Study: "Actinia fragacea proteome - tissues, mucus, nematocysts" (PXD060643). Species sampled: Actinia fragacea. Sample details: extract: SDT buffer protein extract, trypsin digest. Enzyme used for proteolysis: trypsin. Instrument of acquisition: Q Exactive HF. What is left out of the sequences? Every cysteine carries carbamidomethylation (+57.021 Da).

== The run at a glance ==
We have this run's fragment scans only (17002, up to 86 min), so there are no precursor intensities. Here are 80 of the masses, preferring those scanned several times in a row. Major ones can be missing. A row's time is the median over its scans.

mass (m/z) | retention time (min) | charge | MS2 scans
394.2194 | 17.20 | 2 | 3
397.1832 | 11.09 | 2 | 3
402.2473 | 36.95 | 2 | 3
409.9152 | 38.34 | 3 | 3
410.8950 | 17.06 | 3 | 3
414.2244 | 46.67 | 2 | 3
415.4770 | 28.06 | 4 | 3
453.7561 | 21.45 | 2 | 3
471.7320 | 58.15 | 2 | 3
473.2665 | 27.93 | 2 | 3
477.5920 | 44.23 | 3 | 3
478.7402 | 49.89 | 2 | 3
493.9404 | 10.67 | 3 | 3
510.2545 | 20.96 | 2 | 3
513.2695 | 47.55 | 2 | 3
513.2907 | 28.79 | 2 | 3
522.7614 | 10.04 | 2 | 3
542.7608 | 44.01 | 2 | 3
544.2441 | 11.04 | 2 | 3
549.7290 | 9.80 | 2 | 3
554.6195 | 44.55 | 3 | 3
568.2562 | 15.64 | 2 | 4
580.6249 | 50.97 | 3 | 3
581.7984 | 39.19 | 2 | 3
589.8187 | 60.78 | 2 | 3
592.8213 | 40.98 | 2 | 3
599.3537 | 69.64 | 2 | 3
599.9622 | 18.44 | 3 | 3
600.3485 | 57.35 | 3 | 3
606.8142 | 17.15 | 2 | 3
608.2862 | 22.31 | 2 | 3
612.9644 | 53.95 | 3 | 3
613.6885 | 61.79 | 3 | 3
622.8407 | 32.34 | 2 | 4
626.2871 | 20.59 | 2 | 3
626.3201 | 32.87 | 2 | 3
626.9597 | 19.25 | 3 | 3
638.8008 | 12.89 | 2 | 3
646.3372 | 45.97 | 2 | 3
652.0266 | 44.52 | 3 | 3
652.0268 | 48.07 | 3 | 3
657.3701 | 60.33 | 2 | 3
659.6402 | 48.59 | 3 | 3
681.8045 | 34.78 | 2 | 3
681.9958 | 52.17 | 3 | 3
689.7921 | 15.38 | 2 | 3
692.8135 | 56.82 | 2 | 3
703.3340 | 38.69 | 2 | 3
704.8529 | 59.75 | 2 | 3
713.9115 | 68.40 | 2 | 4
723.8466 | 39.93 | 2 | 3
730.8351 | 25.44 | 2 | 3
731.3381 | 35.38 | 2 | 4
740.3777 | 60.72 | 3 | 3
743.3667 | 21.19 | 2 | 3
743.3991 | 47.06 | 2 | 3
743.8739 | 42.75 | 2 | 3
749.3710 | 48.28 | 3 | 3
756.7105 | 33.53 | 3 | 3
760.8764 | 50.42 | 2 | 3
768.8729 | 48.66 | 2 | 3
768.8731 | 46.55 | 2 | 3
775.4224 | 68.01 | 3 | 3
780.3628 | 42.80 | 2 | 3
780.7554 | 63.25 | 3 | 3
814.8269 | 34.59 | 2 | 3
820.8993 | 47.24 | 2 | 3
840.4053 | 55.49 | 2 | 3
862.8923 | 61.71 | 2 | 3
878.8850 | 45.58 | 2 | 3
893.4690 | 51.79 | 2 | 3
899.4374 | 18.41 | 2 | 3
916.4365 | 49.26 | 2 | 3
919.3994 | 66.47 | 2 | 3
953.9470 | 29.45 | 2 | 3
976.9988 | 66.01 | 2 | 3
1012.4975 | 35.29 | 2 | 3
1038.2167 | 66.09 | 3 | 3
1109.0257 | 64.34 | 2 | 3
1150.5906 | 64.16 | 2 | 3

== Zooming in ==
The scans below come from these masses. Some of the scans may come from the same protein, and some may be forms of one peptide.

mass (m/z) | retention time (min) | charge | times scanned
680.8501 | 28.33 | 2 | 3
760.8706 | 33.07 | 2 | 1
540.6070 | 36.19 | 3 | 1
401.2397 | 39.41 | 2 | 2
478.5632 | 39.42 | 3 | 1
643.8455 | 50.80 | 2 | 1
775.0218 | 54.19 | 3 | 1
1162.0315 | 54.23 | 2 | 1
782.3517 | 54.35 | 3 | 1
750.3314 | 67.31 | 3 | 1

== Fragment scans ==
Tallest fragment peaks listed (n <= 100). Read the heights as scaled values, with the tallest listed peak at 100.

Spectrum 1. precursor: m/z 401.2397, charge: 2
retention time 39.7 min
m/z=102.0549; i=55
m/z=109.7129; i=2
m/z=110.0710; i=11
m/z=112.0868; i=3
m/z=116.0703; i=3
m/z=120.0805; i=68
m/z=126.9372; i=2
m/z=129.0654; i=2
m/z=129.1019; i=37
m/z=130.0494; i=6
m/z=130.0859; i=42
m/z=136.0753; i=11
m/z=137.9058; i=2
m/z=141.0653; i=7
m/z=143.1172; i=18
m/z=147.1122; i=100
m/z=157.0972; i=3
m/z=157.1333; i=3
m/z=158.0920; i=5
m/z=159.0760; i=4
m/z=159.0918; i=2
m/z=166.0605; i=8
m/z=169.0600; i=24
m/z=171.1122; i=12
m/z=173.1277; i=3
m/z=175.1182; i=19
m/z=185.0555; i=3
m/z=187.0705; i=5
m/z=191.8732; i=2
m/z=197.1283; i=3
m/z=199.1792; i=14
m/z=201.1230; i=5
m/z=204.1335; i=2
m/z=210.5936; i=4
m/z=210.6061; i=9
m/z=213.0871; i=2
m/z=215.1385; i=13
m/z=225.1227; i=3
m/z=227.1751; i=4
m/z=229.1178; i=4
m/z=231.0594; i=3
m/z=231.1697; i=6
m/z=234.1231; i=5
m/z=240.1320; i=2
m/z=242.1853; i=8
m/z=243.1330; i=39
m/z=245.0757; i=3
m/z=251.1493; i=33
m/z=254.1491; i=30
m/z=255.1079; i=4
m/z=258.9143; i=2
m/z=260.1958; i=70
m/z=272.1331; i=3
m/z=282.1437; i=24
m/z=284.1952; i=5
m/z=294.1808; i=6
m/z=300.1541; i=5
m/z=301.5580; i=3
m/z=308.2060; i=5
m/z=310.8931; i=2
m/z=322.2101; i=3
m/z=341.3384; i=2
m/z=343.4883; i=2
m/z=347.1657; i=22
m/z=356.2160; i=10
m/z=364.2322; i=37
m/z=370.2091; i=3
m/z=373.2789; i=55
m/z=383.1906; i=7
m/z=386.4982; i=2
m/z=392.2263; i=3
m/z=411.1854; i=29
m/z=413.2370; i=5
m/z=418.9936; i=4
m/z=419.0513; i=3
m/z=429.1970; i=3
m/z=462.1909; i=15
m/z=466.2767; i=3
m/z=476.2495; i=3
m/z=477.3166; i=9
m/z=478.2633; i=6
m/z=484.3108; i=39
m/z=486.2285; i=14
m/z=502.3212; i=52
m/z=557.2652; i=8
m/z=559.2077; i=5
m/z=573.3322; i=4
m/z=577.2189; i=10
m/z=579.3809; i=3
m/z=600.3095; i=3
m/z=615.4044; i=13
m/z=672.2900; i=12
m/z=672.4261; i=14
Possible identities:
1. EGLELLK, 50%
2. EGLEILK, 25%
3. EGLELIK, 15%
4. EGIEILK, 5%
Explained peaks, taking the likeliest candidate:
ion	m/z
a1	102.0549
y1-H2O	129.1019
y1-NH3	130.0859
internal-GL-CO	143.1172
y1	147.1122
a2	159.0760
b2-H2O	169.0600
internal-GL	171.1122
b2	187.0705
internal-LL-CO	199.1792
internal-LE-CO	215.1385
internal-LE-H2O	225.1227
internal-LL	227.1751
y2-H2O	242.1853
internal-LE	243.1330
y2	260.1958
b3-H2O	282.1437
b3	300.1541
y5(2+)	308.2060
internal-LEL	356.2160
y3	373.2789
b4-H2O	411.1854
internal-GLEL	413.2370
b4	429.1970
y4-H2O	484.3108
y4	502.3212
y5	615.4044
y6	672.4261

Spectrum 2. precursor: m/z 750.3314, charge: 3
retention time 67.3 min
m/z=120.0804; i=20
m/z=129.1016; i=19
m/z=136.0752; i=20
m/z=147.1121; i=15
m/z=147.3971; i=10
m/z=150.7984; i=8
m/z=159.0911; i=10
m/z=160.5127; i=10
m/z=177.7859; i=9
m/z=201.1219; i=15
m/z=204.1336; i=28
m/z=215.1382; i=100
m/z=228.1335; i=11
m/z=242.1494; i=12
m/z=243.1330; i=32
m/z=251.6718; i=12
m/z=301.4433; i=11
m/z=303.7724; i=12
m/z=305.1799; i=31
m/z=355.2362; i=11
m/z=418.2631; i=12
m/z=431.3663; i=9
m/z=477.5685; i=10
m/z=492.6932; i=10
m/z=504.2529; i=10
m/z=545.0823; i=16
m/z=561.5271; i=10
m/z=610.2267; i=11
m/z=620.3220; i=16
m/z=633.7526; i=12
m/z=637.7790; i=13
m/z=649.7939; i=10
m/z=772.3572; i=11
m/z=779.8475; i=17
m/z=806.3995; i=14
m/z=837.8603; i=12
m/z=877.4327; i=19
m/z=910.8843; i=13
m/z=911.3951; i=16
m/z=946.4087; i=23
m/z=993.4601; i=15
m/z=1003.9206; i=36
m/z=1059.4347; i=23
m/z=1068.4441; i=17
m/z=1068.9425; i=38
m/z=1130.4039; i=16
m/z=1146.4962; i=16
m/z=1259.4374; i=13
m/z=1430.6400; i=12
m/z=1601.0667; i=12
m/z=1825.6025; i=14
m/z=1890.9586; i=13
Possible identities:
1. IEDAFDQDHWDAWSDLTGK, 99%
Explained peaks:
ion	m/z
F immonium	120.0804
y1-H2O	129.1016
y1	147.1121
W immonium	159.0911
y4-NH3(2+)	201.1219
y2	204.1336
a2	215.1382
b2	243.1330
y3	305.1799
y4	418.2631
y6	620.3220
y11-NH3(2+)	649.7939
y13(2+)	779.8475
y7	806.3995
y8	877.4327
y15(2+)	910.8843
y16(2+)	946.4087
y17(2+)	1003.9206
y18-H2O(2+)	1059.4347
y18(2+)	1068.4441
y18(2+) isotope	1068.9425
y12	1430.6400

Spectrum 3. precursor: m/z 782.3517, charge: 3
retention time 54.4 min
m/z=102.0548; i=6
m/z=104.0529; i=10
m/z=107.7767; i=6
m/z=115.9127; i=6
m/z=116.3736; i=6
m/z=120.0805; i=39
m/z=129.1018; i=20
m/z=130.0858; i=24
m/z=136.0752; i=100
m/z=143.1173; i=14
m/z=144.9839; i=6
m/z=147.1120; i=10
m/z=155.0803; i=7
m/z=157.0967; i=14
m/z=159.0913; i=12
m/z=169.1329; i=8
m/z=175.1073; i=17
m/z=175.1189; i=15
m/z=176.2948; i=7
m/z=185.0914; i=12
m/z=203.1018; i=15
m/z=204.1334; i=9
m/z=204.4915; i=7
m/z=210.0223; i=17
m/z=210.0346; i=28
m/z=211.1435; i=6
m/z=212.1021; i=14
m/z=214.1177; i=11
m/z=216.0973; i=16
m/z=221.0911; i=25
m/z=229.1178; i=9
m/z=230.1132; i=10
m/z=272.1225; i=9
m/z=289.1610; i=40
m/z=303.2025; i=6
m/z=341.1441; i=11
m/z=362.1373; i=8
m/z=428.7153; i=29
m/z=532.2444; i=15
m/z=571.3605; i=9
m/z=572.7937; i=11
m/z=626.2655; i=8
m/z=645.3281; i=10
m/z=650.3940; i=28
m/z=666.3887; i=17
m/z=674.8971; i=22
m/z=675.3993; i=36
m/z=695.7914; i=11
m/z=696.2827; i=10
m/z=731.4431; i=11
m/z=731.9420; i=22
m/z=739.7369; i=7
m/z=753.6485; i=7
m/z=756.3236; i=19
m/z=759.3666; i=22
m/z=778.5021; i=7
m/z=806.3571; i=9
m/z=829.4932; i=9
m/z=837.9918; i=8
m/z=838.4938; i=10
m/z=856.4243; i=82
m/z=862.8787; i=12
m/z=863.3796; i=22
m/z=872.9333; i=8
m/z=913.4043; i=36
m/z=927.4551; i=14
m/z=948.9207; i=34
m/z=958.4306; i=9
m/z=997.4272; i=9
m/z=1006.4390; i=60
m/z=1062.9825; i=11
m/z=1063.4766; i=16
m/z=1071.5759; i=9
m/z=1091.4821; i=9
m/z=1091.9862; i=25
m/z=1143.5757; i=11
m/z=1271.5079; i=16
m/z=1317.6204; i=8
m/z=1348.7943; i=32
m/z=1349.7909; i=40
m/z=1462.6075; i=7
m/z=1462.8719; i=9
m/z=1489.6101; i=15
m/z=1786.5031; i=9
Possible identities:
1. YGIDATNVGDEGGFAPNIQDNR plus a sodium ion in place of a proton (+21.982 Da), site not determined, 90%
Explained peaks:
ion	m/z
E immonium	102.0548
F immonium	120.0805
internal-VG-CO	129.1018
Y immonium	136.0752
internal-VG	157.0967
y1	175.1189
internal-PN	212.1021
internal-NV	214.1177
internal-TN	216.0973
b2	221.0911
internal-ID	229.1178
y2	289.1610
y7(2+)	428.7153
y4	532.2444
y5	645.3281
y14(2+)	756.3236
y6	759.3666
y7	856.4243
y16(2+)	862.8787
y16(2+) isotope	863.3796
y17(2+)	913.4043
y8	927.4551
y18(2+)	948.9207
y19-H2O(2+)	997.4272
y19(2+)	1006.4390
y20(2+)	1062.9825
y20(2+) isotope	1063.4766
y21(2+)	1091.4821
b13	1271.5079
y12	1317.6204
b15	1489.6101

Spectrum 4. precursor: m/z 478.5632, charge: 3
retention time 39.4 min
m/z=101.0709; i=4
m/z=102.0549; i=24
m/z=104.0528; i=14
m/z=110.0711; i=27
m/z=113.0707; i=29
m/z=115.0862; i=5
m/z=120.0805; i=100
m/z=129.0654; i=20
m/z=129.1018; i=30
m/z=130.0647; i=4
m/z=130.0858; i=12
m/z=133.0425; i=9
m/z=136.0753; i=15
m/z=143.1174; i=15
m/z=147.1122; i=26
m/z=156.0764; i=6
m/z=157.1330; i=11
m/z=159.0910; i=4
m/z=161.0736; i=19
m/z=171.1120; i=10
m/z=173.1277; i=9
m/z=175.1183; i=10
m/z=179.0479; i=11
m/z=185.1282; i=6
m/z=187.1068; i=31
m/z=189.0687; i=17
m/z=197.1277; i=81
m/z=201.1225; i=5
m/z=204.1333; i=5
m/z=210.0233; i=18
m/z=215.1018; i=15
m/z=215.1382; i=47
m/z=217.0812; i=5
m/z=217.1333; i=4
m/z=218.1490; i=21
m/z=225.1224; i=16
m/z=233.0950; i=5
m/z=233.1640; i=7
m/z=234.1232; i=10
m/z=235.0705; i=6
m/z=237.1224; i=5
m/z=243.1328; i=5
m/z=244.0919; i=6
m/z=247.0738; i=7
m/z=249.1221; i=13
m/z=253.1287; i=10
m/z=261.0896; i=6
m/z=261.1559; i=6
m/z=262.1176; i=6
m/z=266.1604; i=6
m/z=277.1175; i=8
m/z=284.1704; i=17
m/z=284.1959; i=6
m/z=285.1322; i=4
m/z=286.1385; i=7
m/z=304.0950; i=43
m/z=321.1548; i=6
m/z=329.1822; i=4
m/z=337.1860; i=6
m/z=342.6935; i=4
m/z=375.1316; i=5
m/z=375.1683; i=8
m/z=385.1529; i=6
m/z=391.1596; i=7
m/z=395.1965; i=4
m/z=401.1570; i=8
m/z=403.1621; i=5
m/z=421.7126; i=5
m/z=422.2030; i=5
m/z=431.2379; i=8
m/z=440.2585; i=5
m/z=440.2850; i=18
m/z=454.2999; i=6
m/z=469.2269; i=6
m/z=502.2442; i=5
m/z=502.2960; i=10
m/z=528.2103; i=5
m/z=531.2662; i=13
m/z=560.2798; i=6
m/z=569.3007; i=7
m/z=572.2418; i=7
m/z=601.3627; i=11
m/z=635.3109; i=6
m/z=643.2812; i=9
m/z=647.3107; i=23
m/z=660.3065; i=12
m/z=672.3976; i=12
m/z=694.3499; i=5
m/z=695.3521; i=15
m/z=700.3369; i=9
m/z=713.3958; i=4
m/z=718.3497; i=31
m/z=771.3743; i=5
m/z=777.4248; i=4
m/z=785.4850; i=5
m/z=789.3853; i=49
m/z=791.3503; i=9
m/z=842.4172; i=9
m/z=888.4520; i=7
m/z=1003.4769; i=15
Possible identities:
1. EIGMDVAASEFHK, 99%
Explained peaks:
ion	m/z
a1	102.0549
M immonium	104.0528
H immonium	110.0711
F immonium	120.0805
y1-H2O	129.1018
y1-NH3	130.0858
y1	147.1122
a2	215.1382
b2-H2O	225.1224
b2	243.1328
y2-H2O	266.1604
y2	284.1704
internal-DVA	286.1385
internal-GMD	304.0950
internal-VAAS	329.1822
y7(2+)	395.1965
internal-GMDV	403.1621
y3	431.2379
y9(2+)	502.2442
b5-H2O	528.2103
y4	560.2798
y5	647.3107
y6-H2O	700.3369
y6	718.3497
y7-H2O	771.3743
y7	789.3853
y8	888.4520
y9	1003.4769

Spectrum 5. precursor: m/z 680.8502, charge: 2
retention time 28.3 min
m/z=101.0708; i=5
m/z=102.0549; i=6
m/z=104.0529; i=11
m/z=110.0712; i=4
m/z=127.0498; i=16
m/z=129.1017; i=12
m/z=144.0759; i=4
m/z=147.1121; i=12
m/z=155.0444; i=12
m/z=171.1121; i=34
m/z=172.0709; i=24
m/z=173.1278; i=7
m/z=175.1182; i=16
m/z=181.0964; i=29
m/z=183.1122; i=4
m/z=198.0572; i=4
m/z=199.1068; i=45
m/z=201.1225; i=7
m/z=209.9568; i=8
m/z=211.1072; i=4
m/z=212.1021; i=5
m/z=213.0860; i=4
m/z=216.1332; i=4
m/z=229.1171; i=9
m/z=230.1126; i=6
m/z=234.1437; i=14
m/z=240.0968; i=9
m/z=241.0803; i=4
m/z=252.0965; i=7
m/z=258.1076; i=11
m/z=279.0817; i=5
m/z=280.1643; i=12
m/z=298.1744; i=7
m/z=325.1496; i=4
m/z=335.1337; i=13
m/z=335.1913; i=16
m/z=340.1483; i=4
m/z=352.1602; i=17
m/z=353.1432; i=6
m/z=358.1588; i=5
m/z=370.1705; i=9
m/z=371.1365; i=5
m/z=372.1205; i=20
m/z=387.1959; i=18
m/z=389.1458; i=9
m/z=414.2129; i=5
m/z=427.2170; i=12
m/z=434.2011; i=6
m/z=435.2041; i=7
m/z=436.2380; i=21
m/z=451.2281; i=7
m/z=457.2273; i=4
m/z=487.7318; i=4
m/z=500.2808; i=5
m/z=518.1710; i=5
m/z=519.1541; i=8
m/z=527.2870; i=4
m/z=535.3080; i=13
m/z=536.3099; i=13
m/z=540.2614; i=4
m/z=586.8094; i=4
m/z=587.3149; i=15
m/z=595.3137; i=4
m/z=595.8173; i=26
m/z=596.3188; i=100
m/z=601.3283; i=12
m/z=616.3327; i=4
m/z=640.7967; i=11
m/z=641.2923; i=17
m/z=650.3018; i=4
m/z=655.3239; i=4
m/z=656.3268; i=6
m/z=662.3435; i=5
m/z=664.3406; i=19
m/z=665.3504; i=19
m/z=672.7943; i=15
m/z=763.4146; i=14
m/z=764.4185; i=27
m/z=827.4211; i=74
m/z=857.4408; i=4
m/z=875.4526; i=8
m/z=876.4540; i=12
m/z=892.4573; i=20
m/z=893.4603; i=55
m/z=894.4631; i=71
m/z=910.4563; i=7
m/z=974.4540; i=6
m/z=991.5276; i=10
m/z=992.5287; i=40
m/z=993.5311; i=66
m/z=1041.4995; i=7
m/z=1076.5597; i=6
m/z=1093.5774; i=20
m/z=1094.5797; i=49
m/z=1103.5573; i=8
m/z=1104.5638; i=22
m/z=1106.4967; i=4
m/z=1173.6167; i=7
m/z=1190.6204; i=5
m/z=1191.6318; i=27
Possible identities:
1. GNPTVEVEVTTSK, 99%
Explained peaks:
ion	m/z
E immonium	102.0549
y1-H2O	129.1017
a2	144.0759
y1	147.1121
b2-NH3	155.0444
b2	172.0709
y2-H2O	216.1332
y2	234.1437
b3-NH3	252.0965
y3	335.1913
b4-H2O	352.1602
b4-NH3	353.1432
b4	370.1705
y4	436.2380
b5-H2O	451.2281
y5	535.3080
y11(2+)	595.3137
y7	763.4146
y8	892.4573
y9	991.5276

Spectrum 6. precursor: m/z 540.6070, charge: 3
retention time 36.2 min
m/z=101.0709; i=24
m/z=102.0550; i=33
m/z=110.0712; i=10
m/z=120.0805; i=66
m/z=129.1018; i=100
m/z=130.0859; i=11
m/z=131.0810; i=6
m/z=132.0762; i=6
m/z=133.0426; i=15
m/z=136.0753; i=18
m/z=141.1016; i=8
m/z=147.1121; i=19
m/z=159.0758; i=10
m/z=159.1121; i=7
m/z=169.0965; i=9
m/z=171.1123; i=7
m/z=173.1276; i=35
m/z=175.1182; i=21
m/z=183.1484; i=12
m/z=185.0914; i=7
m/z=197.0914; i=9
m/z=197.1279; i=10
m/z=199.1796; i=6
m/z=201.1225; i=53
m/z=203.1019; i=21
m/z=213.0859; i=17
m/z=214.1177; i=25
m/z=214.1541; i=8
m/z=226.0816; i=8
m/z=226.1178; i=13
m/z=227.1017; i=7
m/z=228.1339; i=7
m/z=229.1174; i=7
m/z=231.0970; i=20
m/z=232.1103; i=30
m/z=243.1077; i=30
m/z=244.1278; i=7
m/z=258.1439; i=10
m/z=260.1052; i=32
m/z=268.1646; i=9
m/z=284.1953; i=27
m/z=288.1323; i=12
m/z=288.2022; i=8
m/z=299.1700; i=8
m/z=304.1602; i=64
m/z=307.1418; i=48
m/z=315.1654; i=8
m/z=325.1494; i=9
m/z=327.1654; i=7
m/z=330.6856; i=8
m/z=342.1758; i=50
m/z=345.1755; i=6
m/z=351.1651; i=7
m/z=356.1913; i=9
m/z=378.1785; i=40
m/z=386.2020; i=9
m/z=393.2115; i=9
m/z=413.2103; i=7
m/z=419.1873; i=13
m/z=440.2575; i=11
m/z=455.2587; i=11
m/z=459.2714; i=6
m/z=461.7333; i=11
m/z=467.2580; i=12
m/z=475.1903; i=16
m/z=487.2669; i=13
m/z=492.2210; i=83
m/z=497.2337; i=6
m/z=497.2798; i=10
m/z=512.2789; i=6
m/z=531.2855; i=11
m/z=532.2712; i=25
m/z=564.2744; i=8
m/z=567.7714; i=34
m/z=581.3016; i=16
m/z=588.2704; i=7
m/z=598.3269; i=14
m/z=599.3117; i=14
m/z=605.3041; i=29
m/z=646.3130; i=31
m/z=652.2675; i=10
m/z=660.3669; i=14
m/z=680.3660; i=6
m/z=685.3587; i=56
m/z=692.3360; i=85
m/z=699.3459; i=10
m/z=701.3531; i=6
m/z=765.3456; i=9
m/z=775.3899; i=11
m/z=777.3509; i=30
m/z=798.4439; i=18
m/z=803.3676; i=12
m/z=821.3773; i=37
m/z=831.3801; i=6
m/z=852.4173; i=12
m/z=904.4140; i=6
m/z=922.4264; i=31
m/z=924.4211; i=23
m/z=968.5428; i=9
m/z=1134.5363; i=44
Possible identities:
1. VNQIGSVTESINACK, 99%
Explained peaks:
ion	m/z
Q immonium	101.0709
E immonium	102.0550
y1-H2O	129.1018
y1-NH3	130.0859
C(cam) immonium	133.0426
y1	147.1121
b2-NH3	197.0914
b2	214.1177
internal-GSV-H2O	226.1178
internal-GSV	244.1278
internal-IGS	258.1439
internal-QIG	299.1700
y2	307.1418
internal-SIN	315.1654
b3-NH3	325.1494
b3	342.1758
internal-GSVT	345.1755
internal-NQI	356.1913
y3	378.1785
internal-QIGS	386.2020
internal-NQIG	413.2103
b4	455.2587
y4-NH3	475.1903
y4	492.2210
b5	512.2789
b6-H2O	581.3016
b6	599.3117
y5	605.3041
b7-H2O	680.3660
y6	692.3360
y7-H2O	803.3676
y7	821.3773
y8-H2O	904.4140
y8	922.4264

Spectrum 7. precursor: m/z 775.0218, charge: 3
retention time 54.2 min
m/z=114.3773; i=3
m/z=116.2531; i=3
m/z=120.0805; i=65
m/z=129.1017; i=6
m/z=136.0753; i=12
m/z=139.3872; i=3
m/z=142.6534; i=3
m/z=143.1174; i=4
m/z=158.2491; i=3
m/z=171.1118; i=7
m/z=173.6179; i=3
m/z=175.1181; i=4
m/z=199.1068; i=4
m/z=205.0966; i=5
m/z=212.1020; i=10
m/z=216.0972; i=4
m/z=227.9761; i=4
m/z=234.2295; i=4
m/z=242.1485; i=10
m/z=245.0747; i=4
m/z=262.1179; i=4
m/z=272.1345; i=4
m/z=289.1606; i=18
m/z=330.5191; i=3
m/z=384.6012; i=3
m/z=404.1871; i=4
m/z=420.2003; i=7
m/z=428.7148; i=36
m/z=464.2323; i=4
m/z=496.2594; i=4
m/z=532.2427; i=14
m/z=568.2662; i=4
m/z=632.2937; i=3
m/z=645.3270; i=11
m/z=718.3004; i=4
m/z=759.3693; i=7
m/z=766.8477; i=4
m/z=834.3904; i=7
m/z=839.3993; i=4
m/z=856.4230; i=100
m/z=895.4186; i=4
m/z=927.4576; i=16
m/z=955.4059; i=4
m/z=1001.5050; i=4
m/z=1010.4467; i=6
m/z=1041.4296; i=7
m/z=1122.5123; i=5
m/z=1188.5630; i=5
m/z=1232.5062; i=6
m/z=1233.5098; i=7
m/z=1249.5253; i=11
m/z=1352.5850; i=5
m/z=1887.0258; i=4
Compared with scan 3, the neutral mass is about 21.99 Da lighter. Shared peaks include scan 3's y1, y2, y4, y5, y6, y7, y7(2+) and y8. Moved by the same mass: scan 3's b13 to 1249.5253.
Possible identities:
1. YGIDATNVGDEGGFAPNIQDNR, 99%
Explained peaks:
ion	m/z
F immonium	120.0805
Y immonium	136.0753
internal-GI-CO	143.1174
internal-GI	171.1118
y1	175.1181
internal-GF	205.0966
internal-PN	212.1020
internal-TN	216.0972
internal-IQ	242.1485
internal-DE	245.0747
internal-GGF	262.1179
y2-NH3	272.1345
y2	289.1606
y3	404.1871
y7-NH3(2+)	420.2003
y7(2+)	428.7148
y8(2+)	464.2323
y4	532.2427
internal-PNIQD	568.2662
y5	645.3270
b7-NH3	718.3004
y6	759.3693
b8	834.3904
y7-NH3	839.3993
y7	856.4230
y8	927.4576
y11	1188.5630
b13-NH3	1232.5062
b13-NH3 isotope	1233.5098
b13	1249.5253

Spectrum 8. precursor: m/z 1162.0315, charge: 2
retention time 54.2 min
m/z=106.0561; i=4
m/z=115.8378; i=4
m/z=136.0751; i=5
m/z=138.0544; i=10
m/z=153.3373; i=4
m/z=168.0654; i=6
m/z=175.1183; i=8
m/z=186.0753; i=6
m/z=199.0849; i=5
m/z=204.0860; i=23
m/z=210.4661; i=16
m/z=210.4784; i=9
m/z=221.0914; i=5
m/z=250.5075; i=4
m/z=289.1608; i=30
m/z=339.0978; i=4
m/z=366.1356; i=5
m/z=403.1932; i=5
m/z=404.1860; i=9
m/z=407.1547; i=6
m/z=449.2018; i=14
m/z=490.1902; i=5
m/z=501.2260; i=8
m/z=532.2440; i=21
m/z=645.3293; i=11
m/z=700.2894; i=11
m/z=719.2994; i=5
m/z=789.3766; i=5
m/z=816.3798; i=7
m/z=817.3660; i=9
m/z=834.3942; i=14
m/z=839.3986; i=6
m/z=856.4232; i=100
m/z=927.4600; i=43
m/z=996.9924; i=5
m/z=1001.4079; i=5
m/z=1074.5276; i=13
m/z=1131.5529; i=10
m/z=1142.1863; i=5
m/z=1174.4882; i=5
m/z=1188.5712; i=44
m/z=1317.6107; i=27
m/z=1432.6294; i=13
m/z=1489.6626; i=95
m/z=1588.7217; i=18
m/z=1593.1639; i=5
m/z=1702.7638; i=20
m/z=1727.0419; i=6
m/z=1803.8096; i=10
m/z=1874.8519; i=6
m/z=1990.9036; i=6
Same neutral mass as scan 7, in a different charge state and at about the same time. Shared peaks include that scan's y1, y2, y3, y4, y5, y7, y8 and y11.
Possible identities:
1. YGIDATNVGDEGGFAPNIQDNR, 99%
Explained peaks:
ion	m/z
Y immonium	136.0751
y1	175.1183
b2	221.0914
y2	289.1608
y3	404.1860
b4	449.2018
y4	532.2440
y5	645.3293
b8-H2O	816.3798
b8-NH3	817.3660
b8	834.3942
y7-NH3	839.3986
y7	856.4232
y8	927.4600
y9	1074.5276
y10	1131.5529
b12-H2O	1174.4882
y11	1188.5712
y12	1317.6107
y13	1432.6294
y14	1489.6626
y15	1588.7217
y16	1702.7638
y17	1803.8096
y18	1874.8519

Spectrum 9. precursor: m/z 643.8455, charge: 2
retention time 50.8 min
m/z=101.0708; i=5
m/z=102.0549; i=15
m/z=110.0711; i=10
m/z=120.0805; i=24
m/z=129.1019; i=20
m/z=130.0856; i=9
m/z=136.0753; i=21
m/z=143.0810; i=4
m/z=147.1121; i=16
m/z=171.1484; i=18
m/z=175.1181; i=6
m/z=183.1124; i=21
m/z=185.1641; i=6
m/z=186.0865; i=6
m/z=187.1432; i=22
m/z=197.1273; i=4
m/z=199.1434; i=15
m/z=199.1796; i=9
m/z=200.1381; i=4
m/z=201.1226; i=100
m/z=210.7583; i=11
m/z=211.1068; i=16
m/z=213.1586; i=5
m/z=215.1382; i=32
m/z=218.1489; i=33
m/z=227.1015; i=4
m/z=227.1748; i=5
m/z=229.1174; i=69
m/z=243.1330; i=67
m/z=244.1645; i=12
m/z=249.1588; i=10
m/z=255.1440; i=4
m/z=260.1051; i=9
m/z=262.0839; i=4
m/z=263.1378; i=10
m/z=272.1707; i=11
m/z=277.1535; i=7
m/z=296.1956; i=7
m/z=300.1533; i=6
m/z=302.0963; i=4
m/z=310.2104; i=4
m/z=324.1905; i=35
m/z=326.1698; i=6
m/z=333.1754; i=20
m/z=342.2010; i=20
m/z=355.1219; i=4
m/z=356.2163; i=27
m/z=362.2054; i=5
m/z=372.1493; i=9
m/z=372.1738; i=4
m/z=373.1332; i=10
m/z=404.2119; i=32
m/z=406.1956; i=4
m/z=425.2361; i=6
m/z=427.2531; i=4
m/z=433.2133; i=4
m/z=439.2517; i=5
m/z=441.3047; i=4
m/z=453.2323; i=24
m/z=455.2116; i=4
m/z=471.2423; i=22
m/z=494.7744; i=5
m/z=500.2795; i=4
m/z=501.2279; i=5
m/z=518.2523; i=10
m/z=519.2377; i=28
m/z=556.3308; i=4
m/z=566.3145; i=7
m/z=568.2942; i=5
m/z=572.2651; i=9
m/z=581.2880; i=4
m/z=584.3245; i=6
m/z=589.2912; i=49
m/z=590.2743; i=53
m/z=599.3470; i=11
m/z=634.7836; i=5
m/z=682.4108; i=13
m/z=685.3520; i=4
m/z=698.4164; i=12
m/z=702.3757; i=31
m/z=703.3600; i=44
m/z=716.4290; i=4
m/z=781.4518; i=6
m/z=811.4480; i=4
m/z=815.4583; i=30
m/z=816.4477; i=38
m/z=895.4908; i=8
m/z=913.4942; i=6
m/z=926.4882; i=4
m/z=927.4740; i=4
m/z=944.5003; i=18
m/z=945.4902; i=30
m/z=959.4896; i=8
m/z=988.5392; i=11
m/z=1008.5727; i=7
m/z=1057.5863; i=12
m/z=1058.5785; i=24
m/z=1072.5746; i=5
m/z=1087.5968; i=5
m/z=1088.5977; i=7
Possible identities:
1. EVLELIAN[+0.9840]ADAK, 95%
Explained peaks:
ion	m/z
a1	102.0549
y1-H2O	129.1019
y1-NH3	130.0856
y1	147.1121
internal-VL-CO	185.1641
internal-LI-CO	199.1796
y2-H2O	200.1381
a2	201.1226
b2-H2O	211.1068
internal-VL	213.1586
internal-LE-CO	215.1382
y2	218.1489
internal-LI	227.1748
b2	229.1174
internal-LE	243.1330
internal-IAN[+0.9840]	300.1533
internal-N[+0.9840]AD	302.0963
b3-H2O	324.1905
y3	333.1754
b3	342.2010
internal-LEL	356.2163
internal-AN[+0.9840]AD	373.1332
y4	404.2119
internal-ELIA	427.2531
b4-H2O	453.2323
b4	471.2423
y5-H2O	501.2279
y5	519.2377
a5	556.3308
b5-H2O	566.3145
y6-H2O	572.2651
b5	584.3245
y6	590.2743
y7-H2O	685.3520
y7	703.3600
y8	816.4477
y9-H2O	927.4740
y9	945.4902

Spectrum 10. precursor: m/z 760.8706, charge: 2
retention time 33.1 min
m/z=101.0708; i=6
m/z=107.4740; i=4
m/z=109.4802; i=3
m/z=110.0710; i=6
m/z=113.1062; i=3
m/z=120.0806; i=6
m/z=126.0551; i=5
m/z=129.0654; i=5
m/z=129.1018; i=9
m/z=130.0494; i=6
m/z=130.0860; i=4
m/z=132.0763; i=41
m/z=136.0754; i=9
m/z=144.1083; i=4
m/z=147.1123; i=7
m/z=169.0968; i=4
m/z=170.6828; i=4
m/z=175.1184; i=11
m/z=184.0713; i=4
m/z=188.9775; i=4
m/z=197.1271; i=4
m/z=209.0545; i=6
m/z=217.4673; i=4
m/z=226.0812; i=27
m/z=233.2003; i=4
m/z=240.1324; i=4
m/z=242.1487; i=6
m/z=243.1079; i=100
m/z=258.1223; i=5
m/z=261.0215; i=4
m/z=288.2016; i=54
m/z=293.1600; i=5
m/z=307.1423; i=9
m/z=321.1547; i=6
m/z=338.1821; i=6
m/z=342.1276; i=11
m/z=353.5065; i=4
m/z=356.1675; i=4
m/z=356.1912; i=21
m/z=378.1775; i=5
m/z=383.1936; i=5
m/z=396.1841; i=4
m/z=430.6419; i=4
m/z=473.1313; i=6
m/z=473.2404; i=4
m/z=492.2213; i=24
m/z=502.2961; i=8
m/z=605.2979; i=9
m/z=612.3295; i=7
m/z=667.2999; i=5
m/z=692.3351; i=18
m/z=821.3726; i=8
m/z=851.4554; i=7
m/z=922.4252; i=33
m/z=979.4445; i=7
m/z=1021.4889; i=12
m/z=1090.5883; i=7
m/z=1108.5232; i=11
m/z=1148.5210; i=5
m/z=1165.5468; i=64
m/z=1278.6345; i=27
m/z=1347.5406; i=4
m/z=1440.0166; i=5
Compared with scan 6, the neutral mass is about 99.07 Da lighter. Shared peaks include that scan's y1, y2, y3, y4, y5, y6, y7 and y8. Moved by the same mass: that scan's b3 to 243.1079 (b2 here), b4 to 356.1912 (b3 here).
Possible identities:
1. NQIGSVTESINACK, 99%
Explained peaks:
ion	m/z
Q immonium	101.0708
y1-H2O	129.1018
y1-NH3	130.0860
y1	147.1123
b2-NH3	226.0812
internal-QI	242.1487
b2	243.1079
y2	307.1423
b3-H2O	338.1821
b3	356.1912
y3	378.1775
b4-NH3	396.1841
y4	492.2213
y5	605.2979
y6	692.3351
y7	821.3726
y8	922.4252
y9	1021.4889
y10	1108.5232
y11-NH3	1148.5210
y11	1165.5468
y12	1278.6345

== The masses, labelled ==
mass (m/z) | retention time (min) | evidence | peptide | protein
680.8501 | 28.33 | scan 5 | GNPTVEVEVTTSK | Enolase (A0A6P8I1G4)
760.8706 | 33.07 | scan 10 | NQIGSVTESINACK | Enolase (A0A6P8I1G4)
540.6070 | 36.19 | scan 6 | VNQIGSVTESINACK | Enolase (A0A6P8I1G4)
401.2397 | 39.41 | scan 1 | EGLELLK (I or L uncertain) | Enolase (A0A6P8I1G4)
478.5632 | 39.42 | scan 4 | EIGMDVAASEFHK | Enolase (A0A6P8I1G4)
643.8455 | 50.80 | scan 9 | EVLELIAN[+0.9840]ADAK | Prosaposin-like (A0A6P8I3B0)
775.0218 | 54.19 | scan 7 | YGIDATNVGDEGGFAPNIQDNR | Enolase (A0A6P8I1G4)
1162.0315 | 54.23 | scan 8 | YGIDATNVGDEGGFAPNIQDNR | Enolase (A0A6P8I1G4)
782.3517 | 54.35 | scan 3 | YGIDATNVGDEGGFAPNIQDNR plus a sodium ion in place of a proton (+21.982 Da), site not determined | Enolase (A0A6P8I1G4)
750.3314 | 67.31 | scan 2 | IEDAFDQDHWDAWSDLTGK | Enolase (A0A6P8I1G4)

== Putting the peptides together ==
- Scans 1, 2, 3, 4, 5, 6, 7, 8 and 10: 7 peptides of Enolase (LOC116297526, A0A6P8I1G4, Actinia tenebrosa). These scans cover residues 62-74, 246-274, 287-299, 339-357 and 391-405 of its 480 residues.